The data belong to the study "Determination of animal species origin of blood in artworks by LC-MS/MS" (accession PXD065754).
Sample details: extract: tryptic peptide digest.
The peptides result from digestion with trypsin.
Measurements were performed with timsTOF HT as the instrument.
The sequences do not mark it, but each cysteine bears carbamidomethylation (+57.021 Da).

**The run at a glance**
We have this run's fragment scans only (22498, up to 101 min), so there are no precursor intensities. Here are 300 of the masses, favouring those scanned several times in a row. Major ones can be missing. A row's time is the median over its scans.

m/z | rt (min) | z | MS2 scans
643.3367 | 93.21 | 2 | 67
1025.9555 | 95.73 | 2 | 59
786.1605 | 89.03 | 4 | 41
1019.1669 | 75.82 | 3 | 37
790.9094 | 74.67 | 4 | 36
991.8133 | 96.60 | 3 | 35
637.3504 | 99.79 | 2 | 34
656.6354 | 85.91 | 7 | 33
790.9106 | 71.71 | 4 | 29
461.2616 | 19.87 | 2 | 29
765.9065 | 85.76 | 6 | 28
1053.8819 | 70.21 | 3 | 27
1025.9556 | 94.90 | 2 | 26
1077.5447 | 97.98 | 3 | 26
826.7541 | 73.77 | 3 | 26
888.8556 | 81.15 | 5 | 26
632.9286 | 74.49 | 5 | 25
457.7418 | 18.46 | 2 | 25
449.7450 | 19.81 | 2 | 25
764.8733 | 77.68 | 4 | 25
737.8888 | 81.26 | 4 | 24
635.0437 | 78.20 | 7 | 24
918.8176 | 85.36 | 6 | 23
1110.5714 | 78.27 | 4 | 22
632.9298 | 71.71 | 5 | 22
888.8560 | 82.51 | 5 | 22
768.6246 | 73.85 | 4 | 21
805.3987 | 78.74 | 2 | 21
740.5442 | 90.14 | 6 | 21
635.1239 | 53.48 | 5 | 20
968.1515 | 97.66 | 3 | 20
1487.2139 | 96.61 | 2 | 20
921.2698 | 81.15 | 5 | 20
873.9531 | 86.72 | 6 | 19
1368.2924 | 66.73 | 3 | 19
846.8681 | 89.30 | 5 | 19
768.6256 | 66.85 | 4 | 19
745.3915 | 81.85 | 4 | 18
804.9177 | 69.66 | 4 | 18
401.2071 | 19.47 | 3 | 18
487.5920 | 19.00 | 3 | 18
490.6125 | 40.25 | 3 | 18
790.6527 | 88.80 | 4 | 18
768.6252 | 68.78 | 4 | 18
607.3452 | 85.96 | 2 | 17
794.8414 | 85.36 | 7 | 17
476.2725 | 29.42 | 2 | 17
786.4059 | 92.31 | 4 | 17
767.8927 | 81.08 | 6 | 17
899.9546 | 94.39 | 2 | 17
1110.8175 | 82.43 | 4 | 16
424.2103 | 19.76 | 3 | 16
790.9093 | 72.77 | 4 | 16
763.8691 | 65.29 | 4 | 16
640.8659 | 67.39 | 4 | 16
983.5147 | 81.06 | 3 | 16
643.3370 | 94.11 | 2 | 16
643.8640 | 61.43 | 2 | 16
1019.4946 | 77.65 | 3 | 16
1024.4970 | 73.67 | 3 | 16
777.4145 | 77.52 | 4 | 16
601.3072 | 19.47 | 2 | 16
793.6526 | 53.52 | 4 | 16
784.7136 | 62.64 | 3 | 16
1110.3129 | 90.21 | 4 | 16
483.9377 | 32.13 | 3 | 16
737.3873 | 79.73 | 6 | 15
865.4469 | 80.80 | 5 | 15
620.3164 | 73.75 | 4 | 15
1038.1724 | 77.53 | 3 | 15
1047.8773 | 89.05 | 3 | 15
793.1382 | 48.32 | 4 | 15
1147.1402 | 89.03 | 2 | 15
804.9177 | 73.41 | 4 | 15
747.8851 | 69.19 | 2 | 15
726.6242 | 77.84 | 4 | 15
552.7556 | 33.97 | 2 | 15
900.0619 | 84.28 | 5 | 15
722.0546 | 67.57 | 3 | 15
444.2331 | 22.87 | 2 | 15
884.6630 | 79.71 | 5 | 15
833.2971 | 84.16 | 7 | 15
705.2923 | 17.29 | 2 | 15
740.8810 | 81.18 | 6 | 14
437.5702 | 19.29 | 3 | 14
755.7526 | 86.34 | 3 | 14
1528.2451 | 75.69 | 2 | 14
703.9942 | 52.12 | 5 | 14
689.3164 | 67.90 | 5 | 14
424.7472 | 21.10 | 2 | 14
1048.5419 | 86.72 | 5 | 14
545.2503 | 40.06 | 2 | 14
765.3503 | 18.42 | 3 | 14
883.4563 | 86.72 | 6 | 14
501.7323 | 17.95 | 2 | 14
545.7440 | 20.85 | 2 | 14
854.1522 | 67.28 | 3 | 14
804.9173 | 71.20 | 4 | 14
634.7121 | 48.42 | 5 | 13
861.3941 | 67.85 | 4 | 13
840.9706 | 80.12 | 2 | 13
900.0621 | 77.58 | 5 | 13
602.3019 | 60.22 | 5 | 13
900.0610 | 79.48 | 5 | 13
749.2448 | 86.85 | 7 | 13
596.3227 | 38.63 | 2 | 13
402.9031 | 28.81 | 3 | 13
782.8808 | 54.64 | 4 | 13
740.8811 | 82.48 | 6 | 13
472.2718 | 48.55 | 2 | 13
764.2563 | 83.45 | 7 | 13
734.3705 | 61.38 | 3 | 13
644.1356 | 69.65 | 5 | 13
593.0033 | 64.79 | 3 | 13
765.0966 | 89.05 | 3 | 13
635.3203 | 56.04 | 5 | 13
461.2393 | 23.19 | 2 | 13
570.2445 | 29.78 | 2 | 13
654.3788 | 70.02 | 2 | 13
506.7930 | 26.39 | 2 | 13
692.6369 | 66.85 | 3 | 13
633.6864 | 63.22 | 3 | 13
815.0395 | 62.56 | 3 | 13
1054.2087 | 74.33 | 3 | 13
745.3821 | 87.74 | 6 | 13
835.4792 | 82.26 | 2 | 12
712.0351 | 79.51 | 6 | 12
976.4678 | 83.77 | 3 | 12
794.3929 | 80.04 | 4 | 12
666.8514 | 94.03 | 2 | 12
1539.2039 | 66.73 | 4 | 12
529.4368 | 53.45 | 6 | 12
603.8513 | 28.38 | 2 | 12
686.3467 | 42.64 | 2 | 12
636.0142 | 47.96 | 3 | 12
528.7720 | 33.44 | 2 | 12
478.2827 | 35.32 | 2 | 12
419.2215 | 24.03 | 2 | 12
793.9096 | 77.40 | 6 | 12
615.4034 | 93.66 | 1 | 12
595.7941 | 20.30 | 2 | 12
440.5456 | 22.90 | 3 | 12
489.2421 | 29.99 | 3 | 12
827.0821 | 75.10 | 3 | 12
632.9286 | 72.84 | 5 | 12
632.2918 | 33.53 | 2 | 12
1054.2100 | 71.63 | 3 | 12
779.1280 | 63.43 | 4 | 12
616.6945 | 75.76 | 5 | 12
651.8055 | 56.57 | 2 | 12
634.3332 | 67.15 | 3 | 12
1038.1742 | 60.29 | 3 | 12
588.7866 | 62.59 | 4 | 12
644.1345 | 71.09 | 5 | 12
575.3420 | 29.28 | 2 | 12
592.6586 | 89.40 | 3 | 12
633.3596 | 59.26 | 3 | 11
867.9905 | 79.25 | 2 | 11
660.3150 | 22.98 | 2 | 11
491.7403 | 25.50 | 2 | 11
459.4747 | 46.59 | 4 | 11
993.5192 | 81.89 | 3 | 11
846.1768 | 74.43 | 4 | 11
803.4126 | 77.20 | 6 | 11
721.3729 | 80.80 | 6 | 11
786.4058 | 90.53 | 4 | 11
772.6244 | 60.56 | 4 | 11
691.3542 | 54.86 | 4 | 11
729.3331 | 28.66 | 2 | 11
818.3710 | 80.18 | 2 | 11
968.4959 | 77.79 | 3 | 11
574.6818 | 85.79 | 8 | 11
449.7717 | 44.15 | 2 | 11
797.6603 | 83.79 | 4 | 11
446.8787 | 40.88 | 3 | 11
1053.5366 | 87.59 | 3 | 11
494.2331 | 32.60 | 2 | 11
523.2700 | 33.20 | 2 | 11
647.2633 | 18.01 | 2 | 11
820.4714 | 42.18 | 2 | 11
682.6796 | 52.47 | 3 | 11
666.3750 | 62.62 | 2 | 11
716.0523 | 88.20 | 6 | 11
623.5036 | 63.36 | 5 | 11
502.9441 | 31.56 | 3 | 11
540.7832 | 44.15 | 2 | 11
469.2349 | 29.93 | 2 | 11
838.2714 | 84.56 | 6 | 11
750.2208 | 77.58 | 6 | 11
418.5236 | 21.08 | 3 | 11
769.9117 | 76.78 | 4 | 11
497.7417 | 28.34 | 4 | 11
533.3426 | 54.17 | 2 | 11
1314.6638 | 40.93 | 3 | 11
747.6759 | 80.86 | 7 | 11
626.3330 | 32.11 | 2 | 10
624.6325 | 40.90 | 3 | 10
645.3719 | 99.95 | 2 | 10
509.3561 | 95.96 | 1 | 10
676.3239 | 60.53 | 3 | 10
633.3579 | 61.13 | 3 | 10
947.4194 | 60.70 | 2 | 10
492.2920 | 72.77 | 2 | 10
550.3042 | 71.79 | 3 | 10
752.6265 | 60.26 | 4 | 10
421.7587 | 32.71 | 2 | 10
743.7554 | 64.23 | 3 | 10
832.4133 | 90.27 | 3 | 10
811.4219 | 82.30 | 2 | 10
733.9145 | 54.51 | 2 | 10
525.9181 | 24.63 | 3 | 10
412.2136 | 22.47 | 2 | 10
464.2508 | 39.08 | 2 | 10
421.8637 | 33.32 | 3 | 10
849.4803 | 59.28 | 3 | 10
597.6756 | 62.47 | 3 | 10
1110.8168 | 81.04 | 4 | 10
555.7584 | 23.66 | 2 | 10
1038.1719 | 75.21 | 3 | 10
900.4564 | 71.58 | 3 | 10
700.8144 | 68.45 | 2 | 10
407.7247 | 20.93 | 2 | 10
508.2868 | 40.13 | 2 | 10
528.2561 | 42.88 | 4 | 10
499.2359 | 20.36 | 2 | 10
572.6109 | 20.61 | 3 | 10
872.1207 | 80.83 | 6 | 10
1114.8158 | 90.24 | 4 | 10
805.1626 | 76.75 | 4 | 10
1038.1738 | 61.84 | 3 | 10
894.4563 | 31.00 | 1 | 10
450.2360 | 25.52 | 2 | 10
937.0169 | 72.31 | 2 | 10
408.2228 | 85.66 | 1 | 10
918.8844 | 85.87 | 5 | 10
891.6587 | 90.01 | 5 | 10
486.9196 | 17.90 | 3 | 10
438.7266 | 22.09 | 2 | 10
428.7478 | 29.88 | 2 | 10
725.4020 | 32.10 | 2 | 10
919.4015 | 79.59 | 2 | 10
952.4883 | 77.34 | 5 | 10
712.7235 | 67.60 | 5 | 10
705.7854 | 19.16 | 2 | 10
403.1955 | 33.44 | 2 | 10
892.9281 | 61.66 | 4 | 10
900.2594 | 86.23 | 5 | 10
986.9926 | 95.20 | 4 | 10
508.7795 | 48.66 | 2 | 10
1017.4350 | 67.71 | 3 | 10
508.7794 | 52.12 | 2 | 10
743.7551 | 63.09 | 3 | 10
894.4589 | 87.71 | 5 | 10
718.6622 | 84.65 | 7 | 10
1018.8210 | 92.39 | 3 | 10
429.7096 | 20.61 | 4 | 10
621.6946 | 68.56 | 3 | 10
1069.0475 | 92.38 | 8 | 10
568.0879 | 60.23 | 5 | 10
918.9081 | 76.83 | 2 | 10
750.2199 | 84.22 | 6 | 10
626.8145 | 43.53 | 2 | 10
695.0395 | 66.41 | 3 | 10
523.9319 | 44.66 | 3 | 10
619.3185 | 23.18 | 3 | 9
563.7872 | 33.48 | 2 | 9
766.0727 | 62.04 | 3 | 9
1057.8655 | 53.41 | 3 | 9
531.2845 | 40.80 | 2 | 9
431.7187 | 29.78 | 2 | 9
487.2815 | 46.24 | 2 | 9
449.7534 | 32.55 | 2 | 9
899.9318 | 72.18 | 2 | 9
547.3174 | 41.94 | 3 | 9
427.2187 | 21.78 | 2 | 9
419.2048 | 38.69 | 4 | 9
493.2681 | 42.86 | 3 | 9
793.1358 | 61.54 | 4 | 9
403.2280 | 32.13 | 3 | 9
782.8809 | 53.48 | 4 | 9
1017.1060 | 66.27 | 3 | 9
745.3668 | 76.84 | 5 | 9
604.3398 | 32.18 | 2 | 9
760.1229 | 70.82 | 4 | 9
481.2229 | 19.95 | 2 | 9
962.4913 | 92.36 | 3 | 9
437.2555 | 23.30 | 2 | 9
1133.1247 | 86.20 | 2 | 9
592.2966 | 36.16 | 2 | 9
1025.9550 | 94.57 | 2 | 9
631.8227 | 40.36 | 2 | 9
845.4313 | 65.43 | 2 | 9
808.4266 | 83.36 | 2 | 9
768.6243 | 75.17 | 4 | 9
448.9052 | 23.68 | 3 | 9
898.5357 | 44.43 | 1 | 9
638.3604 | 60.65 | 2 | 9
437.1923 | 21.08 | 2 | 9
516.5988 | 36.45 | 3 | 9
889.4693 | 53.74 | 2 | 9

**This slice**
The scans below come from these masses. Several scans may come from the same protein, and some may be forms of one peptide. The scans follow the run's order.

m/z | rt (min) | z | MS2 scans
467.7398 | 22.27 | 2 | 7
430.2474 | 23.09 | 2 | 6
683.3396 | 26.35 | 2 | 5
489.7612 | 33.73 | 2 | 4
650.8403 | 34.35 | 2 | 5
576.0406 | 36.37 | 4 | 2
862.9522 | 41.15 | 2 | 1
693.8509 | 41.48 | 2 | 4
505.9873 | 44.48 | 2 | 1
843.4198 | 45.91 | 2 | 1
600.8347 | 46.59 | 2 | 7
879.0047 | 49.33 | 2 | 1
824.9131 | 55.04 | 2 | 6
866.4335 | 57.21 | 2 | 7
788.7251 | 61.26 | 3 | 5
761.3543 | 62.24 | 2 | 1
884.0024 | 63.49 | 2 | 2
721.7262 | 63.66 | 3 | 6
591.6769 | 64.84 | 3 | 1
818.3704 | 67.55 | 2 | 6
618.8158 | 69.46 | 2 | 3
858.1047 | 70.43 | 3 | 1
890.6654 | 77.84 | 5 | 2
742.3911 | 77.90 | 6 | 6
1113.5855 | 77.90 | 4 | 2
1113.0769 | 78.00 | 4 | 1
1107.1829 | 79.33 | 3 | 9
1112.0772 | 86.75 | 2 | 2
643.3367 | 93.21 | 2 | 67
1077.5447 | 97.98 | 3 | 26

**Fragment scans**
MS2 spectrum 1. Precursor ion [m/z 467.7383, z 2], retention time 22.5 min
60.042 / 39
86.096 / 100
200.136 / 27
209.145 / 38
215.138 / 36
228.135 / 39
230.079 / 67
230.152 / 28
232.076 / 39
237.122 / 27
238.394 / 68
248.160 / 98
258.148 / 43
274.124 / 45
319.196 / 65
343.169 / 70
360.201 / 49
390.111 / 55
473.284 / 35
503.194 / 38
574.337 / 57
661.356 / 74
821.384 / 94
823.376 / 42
Candidate: ICDNLATK (0.80)
Protein: Vitamin D-binding protein (GC, A0ABI7XRM3), if the peptide is right
Peak identities: y2 +TK at 248.160; y3 +A at 319.196; y6 +DNL at 661.356; y7 +C at 821.384; b2 +IC at 274.124; b4 +DN at 503.194; y2-H2O at 230.152; internal-NL at 228.135; internal-DN at 230.079; internal-CDN at 390.111; imm L/I at 86.096

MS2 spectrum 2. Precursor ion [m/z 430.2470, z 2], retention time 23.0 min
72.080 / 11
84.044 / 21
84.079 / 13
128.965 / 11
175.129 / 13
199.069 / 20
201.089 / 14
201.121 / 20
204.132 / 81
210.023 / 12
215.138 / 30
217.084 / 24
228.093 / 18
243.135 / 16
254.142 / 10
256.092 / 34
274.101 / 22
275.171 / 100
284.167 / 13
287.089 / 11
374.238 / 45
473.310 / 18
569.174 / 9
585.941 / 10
Candidate: GSEIVVAGK (0.99)
Protein: Inter-alpha-trypsin inhibitor heavy chain 4 (ITIH4, A0ABI7XZM6) (or a close relative)
Peak identities: y2 +GK at 204.132; y3 +A at 275.171; y4 +V at 374.238; y5 +V at 473.310; b3 +GSE at 274.101; b3-H2O at 256.092; internal-EI-CO at 215.138; internal-EI at 243.135; imm V at 72.080; imm E-H2O at 84.044

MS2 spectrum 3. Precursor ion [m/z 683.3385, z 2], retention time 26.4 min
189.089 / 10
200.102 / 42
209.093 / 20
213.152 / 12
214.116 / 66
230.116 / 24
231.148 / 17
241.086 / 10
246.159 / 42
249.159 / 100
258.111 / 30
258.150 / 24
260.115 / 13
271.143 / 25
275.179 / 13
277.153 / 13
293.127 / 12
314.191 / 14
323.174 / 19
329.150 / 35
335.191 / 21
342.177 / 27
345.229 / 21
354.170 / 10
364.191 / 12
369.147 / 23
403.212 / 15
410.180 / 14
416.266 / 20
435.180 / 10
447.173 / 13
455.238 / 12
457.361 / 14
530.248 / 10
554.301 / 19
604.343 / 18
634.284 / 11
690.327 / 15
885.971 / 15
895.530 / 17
Candidate: AAAQEQYSTAVAR (0.98)
Protein: Inter-alpha-trypsin inhibitor heavy chain 4 (ITIH4, A0ABI7XZM6)
Peak identities: y2 +AR at 246.159; y3 +V at 345.229; y4 +A at 416.266; y6 +ST at 604.343; b3 +AAA at 214.116; b4 +Q at 342.177; internal-AAQ at 271.143; internal-AQE at 329.150

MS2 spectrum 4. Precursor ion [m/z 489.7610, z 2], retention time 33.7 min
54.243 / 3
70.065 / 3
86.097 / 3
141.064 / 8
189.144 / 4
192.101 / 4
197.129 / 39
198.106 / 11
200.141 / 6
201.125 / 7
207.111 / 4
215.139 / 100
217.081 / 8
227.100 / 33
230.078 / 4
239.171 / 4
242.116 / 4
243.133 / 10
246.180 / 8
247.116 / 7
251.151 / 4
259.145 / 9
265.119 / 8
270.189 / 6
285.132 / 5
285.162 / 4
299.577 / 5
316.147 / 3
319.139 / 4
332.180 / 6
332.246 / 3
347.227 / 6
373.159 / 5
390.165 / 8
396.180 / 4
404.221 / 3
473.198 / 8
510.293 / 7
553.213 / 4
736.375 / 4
Candidate: ELPEYTVK (0.95)
Protein: Vitamin D-binding protein (GC, A0ABI7XRM3)
Peak identities: y2 +VK at 246.180; y3 +T at 347.227; y4 +Y at 510.293; b2 +EL at 243.133; a2 at 215.139; internal-PEY at 390.165; imm P at 70.065; imm L/I at 86.097

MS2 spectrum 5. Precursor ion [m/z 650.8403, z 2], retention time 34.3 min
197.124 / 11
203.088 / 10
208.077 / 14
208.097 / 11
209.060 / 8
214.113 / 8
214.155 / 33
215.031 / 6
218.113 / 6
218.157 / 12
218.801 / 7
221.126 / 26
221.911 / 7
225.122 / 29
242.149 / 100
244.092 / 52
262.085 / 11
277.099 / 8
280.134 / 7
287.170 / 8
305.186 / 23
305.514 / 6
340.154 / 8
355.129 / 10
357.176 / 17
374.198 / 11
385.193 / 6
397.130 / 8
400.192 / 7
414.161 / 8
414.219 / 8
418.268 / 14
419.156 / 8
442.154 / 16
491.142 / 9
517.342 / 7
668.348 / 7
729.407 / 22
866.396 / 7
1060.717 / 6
Candidate: LQDQSPDVLSAK (0.99)
Protein: Inter-alpha-trypsin inhibitor heavy chain 4 (ITIH4, A0ABI7XZM6)
Peak identities: y3 +SAK at 305.186; y4 +L at 418.268; y5 +V at 517.342; y7 +PD at 729.407; b2 +LQ at 242.149; b3 +D at 357.176; y3-H2O at 287.170; b2-NH3 at 225.122; b3-NH3 at 340.154; b8-NH3 at 866.396; a2 at 214.155; internal-QD at 244.092

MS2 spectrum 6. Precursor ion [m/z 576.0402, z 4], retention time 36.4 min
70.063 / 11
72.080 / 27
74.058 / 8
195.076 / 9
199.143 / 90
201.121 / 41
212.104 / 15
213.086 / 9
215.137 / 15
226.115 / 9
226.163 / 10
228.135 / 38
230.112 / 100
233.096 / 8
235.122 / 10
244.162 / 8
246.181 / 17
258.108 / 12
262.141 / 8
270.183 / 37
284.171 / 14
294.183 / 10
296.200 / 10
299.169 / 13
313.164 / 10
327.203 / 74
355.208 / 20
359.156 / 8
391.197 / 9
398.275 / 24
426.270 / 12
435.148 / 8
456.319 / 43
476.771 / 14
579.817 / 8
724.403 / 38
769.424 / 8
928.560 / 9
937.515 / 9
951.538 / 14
Candidate: no reliable match

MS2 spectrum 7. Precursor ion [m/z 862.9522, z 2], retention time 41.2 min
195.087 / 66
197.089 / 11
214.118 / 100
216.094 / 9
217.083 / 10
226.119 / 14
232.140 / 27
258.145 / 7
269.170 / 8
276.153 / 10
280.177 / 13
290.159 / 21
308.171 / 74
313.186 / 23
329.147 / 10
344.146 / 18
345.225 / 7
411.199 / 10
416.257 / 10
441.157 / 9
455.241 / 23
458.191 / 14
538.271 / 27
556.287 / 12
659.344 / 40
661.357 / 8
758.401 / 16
Candidate: HGIFTPVTNPQSGLEK (0.90)
Protein: Plasminogen (PLG, A0ABI7ZLQ3)
Peak identities: y2 +EK at 276.153; y6 at 661.357; y7 +P at 758.401; b2 +HG at 195.087; b3 +I at 308.171; b4 +F at 455.241; b5 +T at 556.287; y2-H2O at 258.145; b3-H2O at 290.159; b5-H2O at 538.271; a3 at 280.177; internal-PQ at 226.119

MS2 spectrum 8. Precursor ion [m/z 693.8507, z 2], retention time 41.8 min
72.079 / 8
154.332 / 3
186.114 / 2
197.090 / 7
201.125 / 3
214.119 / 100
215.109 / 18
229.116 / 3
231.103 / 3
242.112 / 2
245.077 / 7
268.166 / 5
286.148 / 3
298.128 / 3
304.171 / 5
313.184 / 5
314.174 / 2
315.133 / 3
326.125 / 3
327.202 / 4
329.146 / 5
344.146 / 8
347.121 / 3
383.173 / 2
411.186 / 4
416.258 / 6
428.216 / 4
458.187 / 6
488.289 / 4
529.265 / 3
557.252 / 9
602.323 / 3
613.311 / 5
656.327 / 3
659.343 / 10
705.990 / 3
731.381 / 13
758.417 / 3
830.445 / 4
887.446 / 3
Candidate: no reliable match

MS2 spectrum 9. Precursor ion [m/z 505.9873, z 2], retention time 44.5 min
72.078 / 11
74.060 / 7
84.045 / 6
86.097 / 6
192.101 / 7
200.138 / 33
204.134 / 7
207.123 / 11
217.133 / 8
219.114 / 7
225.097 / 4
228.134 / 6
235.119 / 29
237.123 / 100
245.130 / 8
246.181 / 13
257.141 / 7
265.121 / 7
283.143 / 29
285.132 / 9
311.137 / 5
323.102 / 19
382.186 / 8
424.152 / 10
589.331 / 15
Candidate: no peptide assigned

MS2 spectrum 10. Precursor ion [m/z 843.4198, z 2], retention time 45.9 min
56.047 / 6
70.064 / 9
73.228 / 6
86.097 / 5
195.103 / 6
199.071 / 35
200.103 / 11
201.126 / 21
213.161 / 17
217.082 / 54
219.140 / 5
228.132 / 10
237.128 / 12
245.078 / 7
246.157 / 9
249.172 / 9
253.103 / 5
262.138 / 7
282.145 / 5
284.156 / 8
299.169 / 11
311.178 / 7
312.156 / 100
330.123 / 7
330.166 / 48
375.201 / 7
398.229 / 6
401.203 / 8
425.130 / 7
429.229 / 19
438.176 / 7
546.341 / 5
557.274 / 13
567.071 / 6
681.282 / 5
Candidate: DTLVQATPENIEEAR (0.90)
Protein: Inter-alpha-trypsin inhibitor heavy chain H3 (ITIH3, A0ABI8ADJ3)
Peak identities: y2 +AR at 246.157; y3 +E at 375.201; b2 +DT at 217.082; b3 +L at 330.166; b4 +V at 429.229; b2-H2O at 199.071; b3-H2O at 312.156; internal-QA at 200.103; internal-LV at 213.161; internal-VQA at 299.169; imm P at 70.064; imm L/I at 86.097

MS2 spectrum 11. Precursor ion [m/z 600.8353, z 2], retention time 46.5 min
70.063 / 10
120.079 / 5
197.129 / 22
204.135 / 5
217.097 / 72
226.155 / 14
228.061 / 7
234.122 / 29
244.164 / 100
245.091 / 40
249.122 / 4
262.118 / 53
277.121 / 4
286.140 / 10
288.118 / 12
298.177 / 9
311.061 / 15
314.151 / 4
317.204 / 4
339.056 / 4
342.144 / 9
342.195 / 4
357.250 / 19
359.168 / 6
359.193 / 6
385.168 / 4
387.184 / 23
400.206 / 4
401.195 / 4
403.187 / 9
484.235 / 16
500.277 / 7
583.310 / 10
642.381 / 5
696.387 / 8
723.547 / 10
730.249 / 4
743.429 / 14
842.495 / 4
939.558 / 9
Candidate: FNPVTGEVLPK (0.99)
Protein: Hemopexin (HPX, A0A8C0T7L3, Canis lupus)
Peak identities: y2 +PK at 244.164; y3 +L at 357.250; y6 +GEV at 642.381; y7 +T at 743.429; y8 +V at 842.495; y9 +P at 939.558; b2 +FN at 262.118; b3 +P at 359.168; y2-H2O at 226.155; b2-NH3 at 245.091; b3-NH3 at 342.144; a2 at 234.122; internal-PV at 197.129; internal-GEV at 286.140; internal-TGE at 288.118; internal-PVT at 298.177; internal-VTGE at 387.184; internal-PVTGE at 484.235; internal-PVTGEV at 583.310; imm P at 70.063; imm F at 120.079

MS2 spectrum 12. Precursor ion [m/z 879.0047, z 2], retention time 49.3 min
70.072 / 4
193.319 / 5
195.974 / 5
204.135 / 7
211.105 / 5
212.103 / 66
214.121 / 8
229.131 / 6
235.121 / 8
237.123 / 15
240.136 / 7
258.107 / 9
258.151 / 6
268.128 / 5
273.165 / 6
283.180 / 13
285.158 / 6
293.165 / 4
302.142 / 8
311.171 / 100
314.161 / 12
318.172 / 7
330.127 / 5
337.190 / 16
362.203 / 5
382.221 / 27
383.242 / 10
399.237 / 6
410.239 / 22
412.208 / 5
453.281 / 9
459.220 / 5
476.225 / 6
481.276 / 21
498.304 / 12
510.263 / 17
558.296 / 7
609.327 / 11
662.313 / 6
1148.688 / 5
Candidate: VPNVAQPSVPVAAGPVVR (0.35)
Protein: Alpha-2-HS-glycoprotein (AHSG, A0ABI7YYG7), if the peptide is right
Peak identities: b3 +VPN at 311.171; b4 +V at 410.239; b5 +A at 481.276; y4-NH3 at 453.281; internal-NVA at 285.158; internal-PNVAQ at 510.263

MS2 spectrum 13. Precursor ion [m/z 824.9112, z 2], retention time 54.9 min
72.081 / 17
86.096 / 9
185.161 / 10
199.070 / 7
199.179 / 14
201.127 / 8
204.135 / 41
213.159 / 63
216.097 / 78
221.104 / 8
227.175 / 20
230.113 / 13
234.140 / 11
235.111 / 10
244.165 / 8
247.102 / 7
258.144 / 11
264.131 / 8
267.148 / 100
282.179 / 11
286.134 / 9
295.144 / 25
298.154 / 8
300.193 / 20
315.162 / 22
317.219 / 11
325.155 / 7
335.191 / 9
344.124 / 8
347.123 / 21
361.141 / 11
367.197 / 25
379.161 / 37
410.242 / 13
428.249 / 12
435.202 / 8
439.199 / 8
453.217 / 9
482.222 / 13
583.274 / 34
Candidate: LVSQYFQTVTDYGK (0.99)
Protein: Apolipoprotein A-II (APOA2, E2RAK7, Canis lupus)
Peak identities: y2 +GK at 204.135; y3 +Y at 367.197; y4 +D at 482.222; y5 +T at 583.274; b2 +LV at 213.159; b3 +S at 300.193; b4 +Q at 428.249; b3-H2O at 282.179; b4-H2O at 410.242; a2 at 185.161; internal-SQY at 379.161; internal-QYF at 439.199; imm V at 72.081; imm L/I at 86.096

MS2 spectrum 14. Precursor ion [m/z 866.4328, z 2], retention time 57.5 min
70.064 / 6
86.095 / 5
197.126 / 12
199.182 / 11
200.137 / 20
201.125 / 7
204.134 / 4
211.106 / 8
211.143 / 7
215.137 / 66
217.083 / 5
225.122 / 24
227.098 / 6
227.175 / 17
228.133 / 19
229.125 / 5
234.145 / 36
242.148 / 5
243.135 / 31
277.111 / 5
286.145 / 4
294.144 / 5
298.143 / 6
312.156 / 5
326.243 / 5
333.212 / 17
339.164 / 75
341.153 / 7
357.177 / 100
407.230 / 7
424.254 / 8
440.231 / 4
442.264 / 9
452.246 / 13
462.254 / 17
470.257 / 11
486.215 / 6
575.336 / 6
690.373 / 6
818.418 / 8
Candidate: ELNLETDVQDIEVSK (0.99)
Protein: Plasminogen (PLG, A0ABI7ZLQ3)
Peak identities: y2 +SK at 234.145; y3 +V at 333.212; y4 +E at 462.254; y5 +I at 575.336; y6 +D at 690.373; y7 +Q at 818.418; b2 +EL at 243.135; b3 +N at 357.177; b4 +L at 470.257; b2-H2O at 225.122; b3-H2O at 339.164; b4-H2O at 452.246; a2 at 215.137; a4 at 442.264; internal-LN-CO at 200.137; internal-TD at 217.083; internal-LN at 228.133; internal-QDIE at 486.215; imm L/I at 86.095

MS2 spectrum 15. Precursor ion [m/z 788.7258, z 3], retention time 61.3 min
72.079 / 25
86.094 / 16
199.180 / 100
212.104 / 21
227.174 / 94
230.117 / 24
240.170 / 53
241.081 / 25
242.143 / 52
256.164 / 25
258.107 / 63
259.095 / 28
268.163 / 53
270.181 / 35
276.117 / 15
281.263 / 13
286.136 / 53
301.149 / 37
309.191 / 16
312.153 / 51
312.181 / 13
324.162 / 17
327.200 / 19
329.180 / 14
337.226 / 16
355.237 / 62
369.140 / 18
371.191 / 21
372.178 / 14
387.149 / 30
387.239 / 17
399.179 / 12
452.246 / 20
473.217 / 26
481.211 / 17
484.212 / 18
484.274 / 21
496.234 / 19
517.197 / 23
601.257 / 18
Candidate: unidentified

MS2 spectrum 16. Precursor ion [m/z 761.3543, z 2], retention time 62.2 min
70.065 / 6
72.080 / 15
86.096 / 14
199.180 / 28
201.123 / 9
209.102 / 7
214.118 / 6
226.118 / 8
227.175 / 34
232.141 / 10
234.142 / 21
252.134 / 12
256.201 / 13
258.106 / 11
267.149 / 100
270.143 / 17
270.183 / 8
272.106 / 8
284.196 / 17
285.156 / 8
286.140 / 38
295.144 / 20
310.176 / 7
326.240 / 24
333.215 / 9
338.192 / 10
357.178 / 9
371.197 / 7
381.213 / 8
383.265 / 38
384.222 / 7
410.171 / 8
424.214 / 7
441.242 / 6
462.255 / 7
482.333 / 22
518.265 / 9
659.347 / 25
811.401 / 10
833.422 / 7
Candidate: FFDDSVYWEVSK (0.70)
Protein: Ammonium transporter Rh type A (RHAG, A0ABI7YJT5), if the peptide is right
Peak identities: y2 +SK at 234.142; y3 +V at 333.215; y4 +E at 462.255; y6 +YW at 811.401; b2 +FF at 295.144; b3 +D at 410.171; a2 at 267.149; imm V at 72.080

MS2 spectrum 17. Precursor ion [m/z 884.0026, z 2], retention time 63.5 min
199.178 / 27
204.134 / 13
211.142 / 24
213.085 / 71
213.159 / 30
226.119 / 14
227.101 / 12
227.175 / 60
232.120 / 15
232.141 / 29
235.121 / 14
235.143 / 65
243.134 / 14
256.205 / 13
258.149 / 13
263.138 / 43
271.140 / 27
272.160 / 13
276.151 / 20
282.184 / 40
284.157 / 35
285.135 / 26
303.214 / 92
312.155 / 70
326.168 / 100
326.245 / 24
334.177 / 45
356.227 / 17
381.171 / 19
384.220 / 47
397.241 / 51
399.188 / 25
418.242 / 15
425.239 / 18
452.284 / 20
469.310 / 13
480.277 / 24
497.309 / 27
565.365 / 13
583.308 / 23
Candidate: LPDVSALELQGLIDKR (0.90)
Protein: Vitamin D-binding protein (GC, A0ABI7XRM3)
Peak identities: y2 +KR at 303.214; y3 +D at 418.242; b2 +LP at 211.142; b3 +D at 326.168; b4 +V at 425.239; b6 +SA at 583.308; a4 at 397.241; internal-SAL at 272.160; internal-PDV at 312.155; internal-PDVS at 399.188

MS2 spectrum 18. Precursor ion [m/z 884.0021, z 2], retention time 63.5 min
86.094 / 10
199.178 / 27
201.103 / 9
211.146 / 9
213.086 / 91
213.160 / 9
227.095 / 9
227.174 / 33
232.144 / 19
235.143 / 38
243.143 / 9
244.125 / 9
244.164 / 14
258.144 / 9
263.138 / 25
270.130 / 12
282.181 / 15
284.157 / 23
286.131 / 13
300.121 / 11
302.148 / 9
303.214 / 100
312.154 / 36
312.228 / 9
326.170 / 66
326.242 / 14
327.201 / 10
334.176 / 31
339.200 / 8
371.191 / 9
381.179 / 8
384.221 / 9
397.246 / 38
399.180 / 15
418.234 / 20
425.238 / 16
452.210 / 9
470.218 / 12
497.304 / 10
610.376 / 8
The same precursor as scan 17 and at about the same time. Recurring here: that scan's b2, b3, b4, y2 and y3.
Candidate: LPDVSALELQGLIDKR (0.90)
Protein: Vitamin D-binding protein (GC, A0ABI7XRM3)
Peak identities: y2 +KR at 303.214; y3 +D at 418.234; b2 +LP at 211.146; b3 +D at 326.170; b4 +V at 425.238; a4 at 397.246; internal-VSA at 258.144; internal-PDV at 312.154; internal-ELQ at 371.191; imm L/I at 86.094

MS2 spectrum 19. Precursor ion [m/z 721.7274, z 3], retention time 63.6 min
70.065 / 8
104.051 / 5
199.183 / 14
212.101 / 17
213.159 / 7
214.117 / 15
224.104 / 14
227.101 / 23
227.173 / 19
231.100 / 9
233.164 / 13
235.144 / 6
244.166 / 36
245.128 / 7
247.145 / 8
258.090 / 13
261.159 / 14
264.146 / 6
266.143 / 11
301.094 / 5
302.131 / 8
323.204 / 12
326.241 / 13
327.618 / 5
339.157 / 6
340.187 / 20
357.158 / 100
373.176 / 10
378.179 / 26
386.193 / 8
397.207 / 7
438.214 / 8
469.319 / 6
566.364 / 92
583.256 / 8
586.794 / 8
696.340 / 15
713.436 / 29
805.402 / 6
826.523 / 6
Candidate: CPVPEIPGGPSVFIFPPKPK (0.90)
Protein: Ig-like domain-containing protein (A0ABI7Y1N6)
Peak identities: y2 +PK at 244.166; y4 +PK at 469.319; y5 +P at 566.364; y6 +F at 713.436; y7 +I at 826.523; b2 +CP at 258.090; b3 +V at 357.158; b5 +PE at 583.256; b6 +I at 696.340; internal-PE at 227.101; internal-FI-CO at 233.164; internal-FP at 245.128; internal-VF at 247.145; internal-FI at 261.159; internal-PEI at 340.187; internal-EIPG at 397.207; imm P at 70.065

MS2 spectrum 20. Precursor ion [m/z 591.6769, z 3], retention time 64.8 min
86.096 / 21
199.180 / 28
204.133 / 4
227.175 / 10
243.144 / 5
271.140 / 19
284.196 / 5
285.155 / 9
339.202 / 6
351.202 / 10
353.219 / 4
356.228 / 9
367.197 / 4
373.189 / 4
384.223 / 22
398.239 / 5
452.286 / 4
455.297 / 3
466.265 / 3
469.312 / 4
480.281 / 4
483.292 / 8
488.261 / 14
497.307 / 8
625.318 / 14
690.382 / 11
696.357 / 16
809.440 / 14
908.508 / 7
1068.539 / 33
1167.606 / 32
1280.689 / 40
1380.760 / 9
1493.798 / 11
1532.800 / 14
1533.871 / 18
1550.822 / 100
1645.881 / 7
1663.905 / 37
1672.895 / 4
Candidate: LLGNVLVCVLARNFGK (0.90)
Protein: Hemoglobin subunit delta (HBD, P02042, Homo sapiens) (or a close relative)
Peak identities: y2 +GK at 204.133; y3 +F at 351.202; b2 +LL at 227.175; b3 +G at 284.196; b4 +N at 398.239; b5 +V at 497.307; b5-NH3 at 480.281; a2 at 199.180; a5 at 469.312; imm L/I at 86.096

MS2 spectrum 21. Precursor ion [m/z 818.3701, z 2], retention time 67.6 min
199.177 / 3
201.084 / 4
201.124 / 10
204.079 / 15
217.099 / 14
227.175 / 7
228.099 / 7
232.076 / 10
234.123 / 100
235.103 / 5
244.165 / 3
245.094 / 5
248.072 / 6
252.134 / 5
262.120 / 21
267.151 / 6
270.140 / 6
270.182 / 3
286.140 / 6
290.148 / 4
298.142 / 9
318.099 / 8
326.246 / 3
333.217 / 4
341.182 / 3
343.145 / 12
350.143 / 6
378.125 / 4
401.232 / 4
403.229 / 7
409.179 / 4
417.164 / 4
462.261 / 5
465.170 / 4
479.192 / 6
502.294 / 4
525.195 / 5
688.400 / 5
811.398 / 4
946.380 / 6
Candidate: NFFDDSVYWEVSK (0.90)
Protein: Ammonium transporter Rh type A (RHAG, A0ABI7YJT5)
Peak identities: y3 +VSK at 333.217; y4 +E at 462.261; y6 +YW at 811.398; b2 +NF at 262.120; b3 +F at 409.179; b2-NH3 at 245.094; a2 at 234.123; internal-DDSV at 417.164; internal-YWE at 479.192

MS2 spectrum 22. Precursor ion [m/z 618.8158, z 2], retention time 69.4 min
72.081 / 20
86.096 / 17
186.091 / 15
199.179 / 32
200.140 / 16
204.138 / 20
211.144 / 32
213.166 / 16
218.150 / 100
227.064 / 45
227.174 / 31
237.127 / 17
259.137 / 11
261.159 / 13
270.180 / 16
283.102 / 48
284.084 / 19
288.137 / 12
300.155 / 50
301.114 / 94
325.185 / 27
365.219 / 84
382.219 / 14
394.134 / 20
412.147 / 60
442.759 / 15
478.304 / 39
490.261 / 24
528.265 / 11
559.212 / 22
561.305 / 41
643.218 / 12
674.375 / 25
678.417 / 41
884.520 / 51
Candidate: (-17.03)-QDGQFTVLFAK (0.99)
Protein: Alpha-2-HS-glycoprotein (AHSG, A0ABI7YYG7)
Peak identities: y2 +AK at 218.150; y3 +F at 365.219; y4 +L at 478.304; y6 +TV at 678.417; b2 +(-17.03)-QD at 227.064; b3 +G at 284.084; b4 +Q at 412.147; b5 +F at 559.212; y2-H2O at 200.140; b4-H2O at 394.134; internal-LF at 261.159; internal-DGQ at 301.114; imm V at 72.081; imm L/I at 86.096

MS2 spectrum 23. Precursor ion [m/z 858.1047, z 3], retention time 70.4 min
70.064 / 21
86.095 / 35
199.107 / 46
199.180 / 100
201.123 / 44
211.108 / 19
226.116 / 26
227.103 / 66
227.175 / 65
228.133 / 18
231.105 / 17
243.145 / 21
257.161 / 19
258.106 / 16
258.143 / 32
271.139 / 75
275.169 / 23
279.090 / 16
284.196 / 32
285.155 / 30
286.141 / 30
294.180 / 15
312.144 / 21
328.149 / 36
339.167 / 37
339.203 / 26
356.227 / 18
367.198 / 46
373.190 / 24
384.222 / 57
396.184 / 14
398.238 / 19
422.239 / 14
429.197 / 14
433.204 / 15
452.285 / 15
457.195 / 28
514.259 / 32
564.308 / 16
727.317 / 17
Candidate: no confident match

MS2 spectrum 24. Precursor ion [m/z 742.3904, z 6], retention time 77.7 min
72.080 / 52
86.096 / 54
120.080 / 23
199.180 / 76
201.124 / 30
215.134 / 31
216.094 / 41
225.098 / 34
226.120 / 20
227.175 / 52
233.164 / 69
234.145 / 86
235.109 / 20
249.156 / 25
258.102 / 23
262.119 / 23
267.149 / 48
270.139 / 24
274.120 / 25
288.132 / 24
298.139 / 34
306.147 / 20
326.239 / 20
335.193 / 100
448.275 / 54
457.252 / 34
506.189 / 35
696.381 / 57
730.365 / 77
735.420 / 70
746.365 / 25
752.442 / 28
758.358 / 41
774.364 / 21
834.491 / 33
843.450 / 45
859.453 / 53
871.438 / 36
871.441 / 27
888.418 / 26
Candidate: LLSHCLLVTLACHHPTEFTPAVHASLDKFFTAVSTVLTSK (0.60)
Protein: Globin domain-containing protein (A0A8C0S7S7, Canis lupus), if the peptide is right
Peak identities: y2 +SK at 234.145; y3 +T at 335.193; y4 +L at 448.275; y7 +STV at 735.420; y8 +V at 834.491; b2 +LL at 227.175; b5^2+ +SHC at 306.147; a2 at 199.180; internal-ACHH at 506.189; imm V at 72.080; imm L/I at 86.096; imm F at 120.080

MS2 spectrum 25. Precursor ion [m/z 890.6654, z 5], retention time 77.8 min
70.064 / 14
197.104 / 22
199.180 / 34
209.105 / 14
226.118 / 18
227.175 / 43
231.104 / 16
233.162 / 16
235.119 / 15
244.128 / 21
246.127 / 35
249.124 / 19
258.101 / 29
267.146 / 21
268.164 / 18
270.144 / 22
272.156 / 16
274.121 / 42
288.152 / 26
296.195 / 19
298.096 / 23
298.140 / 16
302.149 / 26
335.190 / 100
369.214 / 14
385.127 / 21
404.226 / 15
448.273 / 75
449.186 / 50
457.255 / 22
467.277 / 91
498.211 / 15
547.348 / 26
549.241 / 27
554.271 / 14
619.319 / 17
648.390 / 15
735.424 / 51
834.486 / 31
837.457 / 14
Candidate: LLSHCLLVTLACHHPTEFTPAVHASLDKFFTAVSTVLTSK (0.60)
Protein: Globin domain-containing protein (A0A8C0S7S7, Canis lupus), if the peptide is right
Peak identities: y3 +TSK at 335.190; y4 +L at 448.273; y5 +V at 547.348; y6 +T at 648.390; y7 +S at 735.424; y8 +V at 834.486; b2 +LL at 227.175; b7 at 837.457; b3-H2O at 296.195; a2 at 199.180; internal-PAV at 268.164; internal-TPA at 270.144; internal-VST at 288.152; internal-TPAV at 369.214; internal-SHC at 385.127; internal-LSHC at 498.211; imm P at 70.064

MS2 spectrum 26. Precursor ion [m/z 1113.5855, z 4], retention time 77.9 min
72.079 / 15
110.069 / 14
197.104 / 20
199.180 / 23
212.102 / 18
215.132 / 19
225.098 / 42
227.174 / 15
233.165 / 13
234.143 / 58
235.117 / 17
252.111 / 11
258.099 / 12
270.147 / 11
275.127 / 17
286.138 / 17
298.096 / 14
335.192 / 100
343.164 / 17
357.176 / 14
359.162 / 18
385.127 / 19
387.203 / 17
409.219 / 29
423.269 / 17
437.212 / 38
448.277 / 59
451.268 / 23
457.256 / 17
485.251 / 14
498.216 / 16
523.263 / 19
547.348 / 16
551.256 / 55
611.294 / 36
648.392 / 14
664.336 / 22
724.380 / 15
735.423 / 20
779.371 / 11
Candidate: LLSHCLLVTLACHHPTEFTPAVHASLDKFFTAVSTVLTSK isolated at M+2 (0.90)
Protein: Globin domain-containing protein (A0A8C0S7S7, Canis lupus)
Peak identities: y2 +SK at 234.143; y3 +T at 335.192; y4 +L at 448.277; y5 +V at 547.348; y6 +T at 648.392; y7 +S at 735.423; b2 +LL at 227.174; b4 +SH at 451.268; b5 +C at 611.294; b6 +L at 724.380; a2 at 199.180; a4 at 423.269; internal-SH-CO at 197.104; internal-SH at 225.098; internal-HP at 235.117; internal-TPA at 270.147; internal-HH at 275.127; internal-HC at 298.096; internal-SHC at 385.127; internal-CLL at 387.203; internal-HASL at 409.219; internal-LSHC at 498.216; imm V at 72.079; imm H at 110.069

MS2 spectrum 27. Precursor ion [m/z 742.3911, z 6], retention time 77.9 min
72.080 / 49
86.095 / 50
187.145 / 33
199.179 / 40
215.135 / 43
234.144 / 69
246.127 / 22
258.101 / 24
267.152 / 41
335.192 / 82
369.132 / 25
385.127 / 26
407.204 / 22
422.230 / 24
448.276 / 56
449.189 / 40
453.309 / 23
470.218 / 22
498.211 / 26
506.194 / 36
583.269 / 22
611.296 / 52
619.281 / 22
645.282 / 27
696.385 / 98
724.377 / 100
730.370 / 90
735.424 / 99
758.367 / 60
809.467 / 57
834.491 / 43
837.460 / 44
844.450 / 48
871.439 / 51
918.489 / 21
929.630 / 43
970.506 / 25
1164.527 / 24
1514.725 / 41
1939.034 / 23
Candidate: LLSHCLLVTLACHHPTEFTPAVHASLDKFFTAVSTVLTSK (0.60)
Protein: Globin domain-containing protein (A0A8C0S7S7, Canis lupus), if the peptide is right
Peak identities: y2 +SK at 234.144; y3 +T at 335.192; y4 +L at 448.276; y7 +STV at 735.424; y8 +V at 834.491; b5 at 611.296; b6 +L at 724.377; b7 +L at 837.460; a2 at 199.179; a6 at 696.385; a7 at 809.467; internal-ACH at 369.132; internal-SHC at 385.127; internal-LSHC at 498.211; internal-ACHH at 506.194; imm V at 72.080; imm L/I at 86.095

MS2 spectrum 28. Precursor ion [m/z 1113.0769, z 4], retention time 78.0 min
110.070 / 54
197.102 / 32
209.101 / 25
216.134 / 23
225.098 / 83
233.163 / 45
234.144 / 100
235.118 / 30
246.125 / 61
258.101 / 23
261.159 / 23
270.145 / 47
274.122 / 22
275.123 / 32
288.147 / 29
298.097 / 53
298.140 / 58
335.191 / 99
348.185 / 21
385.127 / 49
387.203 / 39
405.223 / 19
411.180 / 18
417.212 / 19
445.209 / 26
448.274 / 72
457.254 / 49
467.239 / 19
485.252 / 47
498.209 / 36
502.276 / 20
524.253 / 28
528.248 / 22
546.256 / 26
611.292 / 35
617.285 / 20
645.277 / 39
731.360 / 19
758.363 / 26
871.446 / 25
Candidate: LLSHCLLVTLACHHPTEFTPAVHASLDKFFTAVSTVLTSK (0.60)
Protein: Globin domain-containing protein (A0A8C0S7S7, Canis lupus), if the peptide is right
Peak identities: y2 +SK at 234.144; y3 +T at 335.191; y4 +L at 448.274; b5 at 611.292; y2-H2O at 216.134; internal-TPA at 270.145; internal-SHC at 385.127; internal-CLL at 387.203; internal-PAVH at 405.223; internal-HCL at 411.180; internal-FTPA at 417.212; imm H at 110.070

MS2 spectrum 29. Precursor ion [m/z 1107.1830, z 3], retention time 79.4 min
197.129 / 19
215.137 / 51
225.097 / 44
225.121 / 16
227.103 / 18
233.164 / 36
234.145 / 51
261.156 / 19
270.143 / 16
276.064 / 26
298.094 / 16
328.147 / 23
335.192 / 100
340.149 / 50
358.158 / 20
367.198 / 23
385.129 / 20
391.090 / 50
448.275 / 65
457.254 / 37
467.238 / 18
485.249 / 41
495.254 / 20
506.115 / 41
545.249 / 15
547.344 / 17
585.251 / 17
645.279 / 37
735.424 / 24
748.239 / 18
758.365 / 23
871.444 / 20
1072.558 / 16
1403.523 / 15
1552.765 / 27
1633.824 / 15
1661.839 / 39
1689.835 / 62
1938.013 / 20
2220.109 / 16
Candidate: ELDCDDPETEQAALVAVDYINNHVLQGYK (0.90)
Protein: Alpha-2-HS-glycoprotein (AHSG, A0ABI7YYG7)
Peak identities: y3 +GYK at 367.198; y4 +Q at 495.254; y9 at 1072.558; y14 at 1633.824; b3 +ELD at 358.158; b6 +CDD at 748.239; b12 at 1403.523; b2-H2O at 225.121; b3-H2O at 340.149; a2 at 215.137; internal-PET at 328.147; internal-DCD at 391.090; internal-DCDD at 506.115; internal-PETEQ at 585.251

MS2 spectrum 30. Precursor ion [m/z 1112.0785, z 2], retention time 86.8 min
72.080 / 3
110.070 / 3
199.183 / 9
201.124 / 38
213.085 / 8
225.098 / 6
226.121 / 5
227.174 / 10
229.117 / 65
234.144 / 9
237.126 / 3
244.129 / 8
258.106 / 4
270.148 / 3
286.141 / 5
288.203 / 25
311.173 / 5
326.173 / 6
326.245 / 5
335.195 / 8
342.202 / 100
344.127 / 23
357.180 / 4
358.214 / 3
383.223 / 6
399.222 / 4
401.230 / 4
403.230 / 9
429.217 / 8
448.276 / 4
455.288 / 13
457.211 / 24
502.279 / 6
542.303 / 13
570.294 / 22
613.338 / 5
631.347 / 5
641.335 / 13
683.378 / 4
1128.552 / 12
Candidate: DLLLPDMLLAPSTPDEVDLR (0.90)
Protein: Inter-alpha-trypsin inhibitor heavy chain 4 (ITIH4, A0ABI7XZM6)
Peak identities: y2 +LR at 288.203; y3 +D at 403.230; y10 at 1128.552; b2 +DL at 229.117; b3 +L at 342.202; b4 +L at 455.288; a2 at 201.124; internal-PD at 213.085; internal-LL at 227.174; internal-PST at 286.141; internal-LPD at 326.173; internal-PDM at 344.127; internal-MLL at 358.214; internal-LPDM at 457.211; internal-PDMLL at 570.294; internal-PDMLLA at 641.335; imm V at 72.080

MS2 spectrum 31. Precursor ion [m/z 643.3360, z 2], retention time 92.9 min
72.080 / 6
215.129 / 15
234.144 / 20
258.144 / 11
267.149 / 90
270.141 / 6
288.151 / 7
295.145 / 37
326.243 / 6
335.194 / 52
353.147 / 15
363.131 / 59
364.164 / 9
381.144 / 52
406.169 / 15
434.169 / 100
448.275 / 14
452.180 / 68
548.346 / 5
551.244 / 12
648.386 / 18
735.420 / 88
Candidate: not identified

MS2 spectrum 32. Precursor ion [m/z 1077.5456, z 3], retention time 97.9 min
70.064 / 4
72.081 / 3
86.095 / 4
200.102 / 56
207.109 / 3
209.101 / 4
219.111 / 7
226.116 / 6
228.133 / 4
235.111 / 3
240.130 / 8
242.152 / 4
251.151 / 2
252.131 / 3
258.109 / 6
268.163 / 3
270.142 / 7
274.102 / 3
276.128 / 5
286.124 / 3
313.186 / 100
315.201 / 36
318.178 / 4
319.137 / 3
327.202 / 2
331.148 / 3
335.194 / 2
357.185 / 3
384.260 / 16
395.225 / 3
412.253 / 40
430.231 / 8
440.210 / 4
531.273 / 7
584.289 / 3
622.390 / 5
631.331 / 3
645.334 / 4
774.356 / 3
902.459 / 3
Candidate: AQLVPLPPSTYVEFAVAATDCVAAEVTDPAK (0.60)
Protein: Alpha-2-HS-glycoprotein (AHSG, A0ABI7YYG7), if the peptide is right
Peak identities: y3 +PAK at 315.201; y4 +D at 430.231; y5 +T at 531.273; b2 +AQ at 200.102; b3 +L at 313.186; b4 +V at 412.253; b6 +PL at 622.390; b4-NH3 at 395.225; a4 at 384.260; internal-FA at 219.111; internal-FAV at 318.178; imm P at 70.064; imm V at 72.081; imm L/I at 86.095

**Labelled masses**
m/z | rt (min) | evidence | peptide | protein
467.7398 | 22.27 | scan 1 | ICDNLATK (uncertain) | Vitamin D-binding protein (A0ABI7XRM3), if the peptide is right
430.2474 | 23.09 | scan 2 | GSEIVVAGK | ITIH4 (or a close relative)
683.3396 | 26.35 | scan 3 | AAAQEQYSTAVAR | ITIH4
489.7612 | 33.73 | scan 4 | ELPEYTVK | Vitamin D-binding protein (A0ABI7XRM3)
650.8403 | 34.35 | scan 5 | LQDQSPDVLSAK | ITIH4
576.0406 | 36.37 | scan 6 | unknown | -
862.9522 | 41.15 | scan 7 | HGIFTPVTNPQSGLEK | PLG
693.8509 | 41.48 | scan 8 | unknown | -
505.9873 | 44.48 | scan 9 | unknown | -
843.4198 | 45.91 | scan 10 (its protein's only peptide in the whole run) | DTLVQATPENIEEAR | ITIH3 (rests on one peptide)
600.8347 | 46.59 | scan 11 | FNPVTGEVLPK | HPX
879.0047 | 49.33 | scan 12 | VPNVAQPSVPVAAGPVVR (only a guess) | AHSG, if the peptide is right
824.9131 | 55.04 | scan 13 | LVSQYFQTVTDYGK | APOA2
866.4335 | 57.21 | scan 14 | ELNLETDVQDIEVSK | PLG
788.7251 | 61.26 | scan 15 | unknown | -
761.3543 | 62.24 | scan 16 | FFDDSVYWEVSK (uncertain) | RHAG, if the peptide is right
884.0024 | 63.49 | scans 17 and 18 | LPDVSALELQGLIDKR | Vitamin D-binding protein (A0ABI7XRM3)
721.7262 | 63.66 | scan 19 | CPVPEIPGGPSVFIFPPKPK | Ig-like domain-containing protein (A0ABI7Y1N6)
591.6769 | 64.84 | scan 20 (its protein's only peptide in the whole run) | LLGNVLVCVLARNFGK | HBD (or a close relative) (rests on one peptide)
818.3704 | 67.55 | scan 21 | NFFDDSVYWEVSK | RHAG
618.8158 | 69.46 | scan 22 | (-17.03)-QDGQFTVLFAK | AHSG
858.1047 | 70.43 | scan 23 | unknown | -
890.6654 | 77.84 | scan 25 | LLSHCLLVTLACHHPTEFTPAVHASLDKFFTAVSTVLTSK (uncertain) | Globin domain-containing protein (A0A8C0S7S7), if the peptide is right
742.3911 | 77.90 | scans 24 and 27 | LLSHCLLVTLACHHPTEFTPAVHASLDKFFTAVSTVLTSK (uncertain) | Globin domain-containing protein (A0A8C0S7S7), if the peptide is right
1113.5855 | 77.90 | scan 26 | LLSHCLLVTLACHHPTEFTPAVHASLDKFFTAVSTVLTSK isolated at M+2 | Globin domain-containing protein (A0A8C0S7S7)
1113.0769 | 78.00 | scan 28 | LLSHCLLVTLACHHPTEFTPAVHASLDKFFTAVSTVLTSK (uncertain) | Globin domain-containing protein (A0A8C0S7S7), if the peptide is right
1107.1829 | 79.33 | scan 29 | ELDCDDPETEQAALVAVDYINNHVLQGYK | AHSG
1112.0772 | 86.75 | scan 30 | DLLLPDMLLAPSTPDEVDLR | ITIH4
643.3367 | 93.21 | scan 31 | unknown | -
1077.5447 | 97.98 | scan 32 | AQLVPLPPSTYVEFAVAATDCVAAEVTDPAK (uncertain) | AHSG, if the peptide is right

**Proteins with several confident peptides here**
- Scans 2, 3, 5 and 30: 4 peptides of Inter-alpha-trypsin inhibitor heavy chain 4 (ITIH4, A0ABI7XZM6). These scans cover residues 154-166, 542-562 and 726-745 of its 988 residues. 1 of the peptides could also come from a close relative.
- Scans 4, 17 and 18: 2 peptides of Vitamin D-binding protein (GC, A0ABI7XRM3). These scans cover residues 277-284 and 430-445 of its 474 residues. Scan 1 may belong here too.
- Scans 7 and 14: 2 peptides of Plasminogen (PLG, A0ABI7ZLQ3). These scans cover residues 515-530 and 644-658 of its 812 residues.
- Scans 22 and 29: 2 peptides of Alpha-2-HS-glycoprotein (AHSG, A0ABI7YYG7). These scans cover residues 29-57 and 121-131 of its 361 residues. Scans 12 and 32 may belong here too.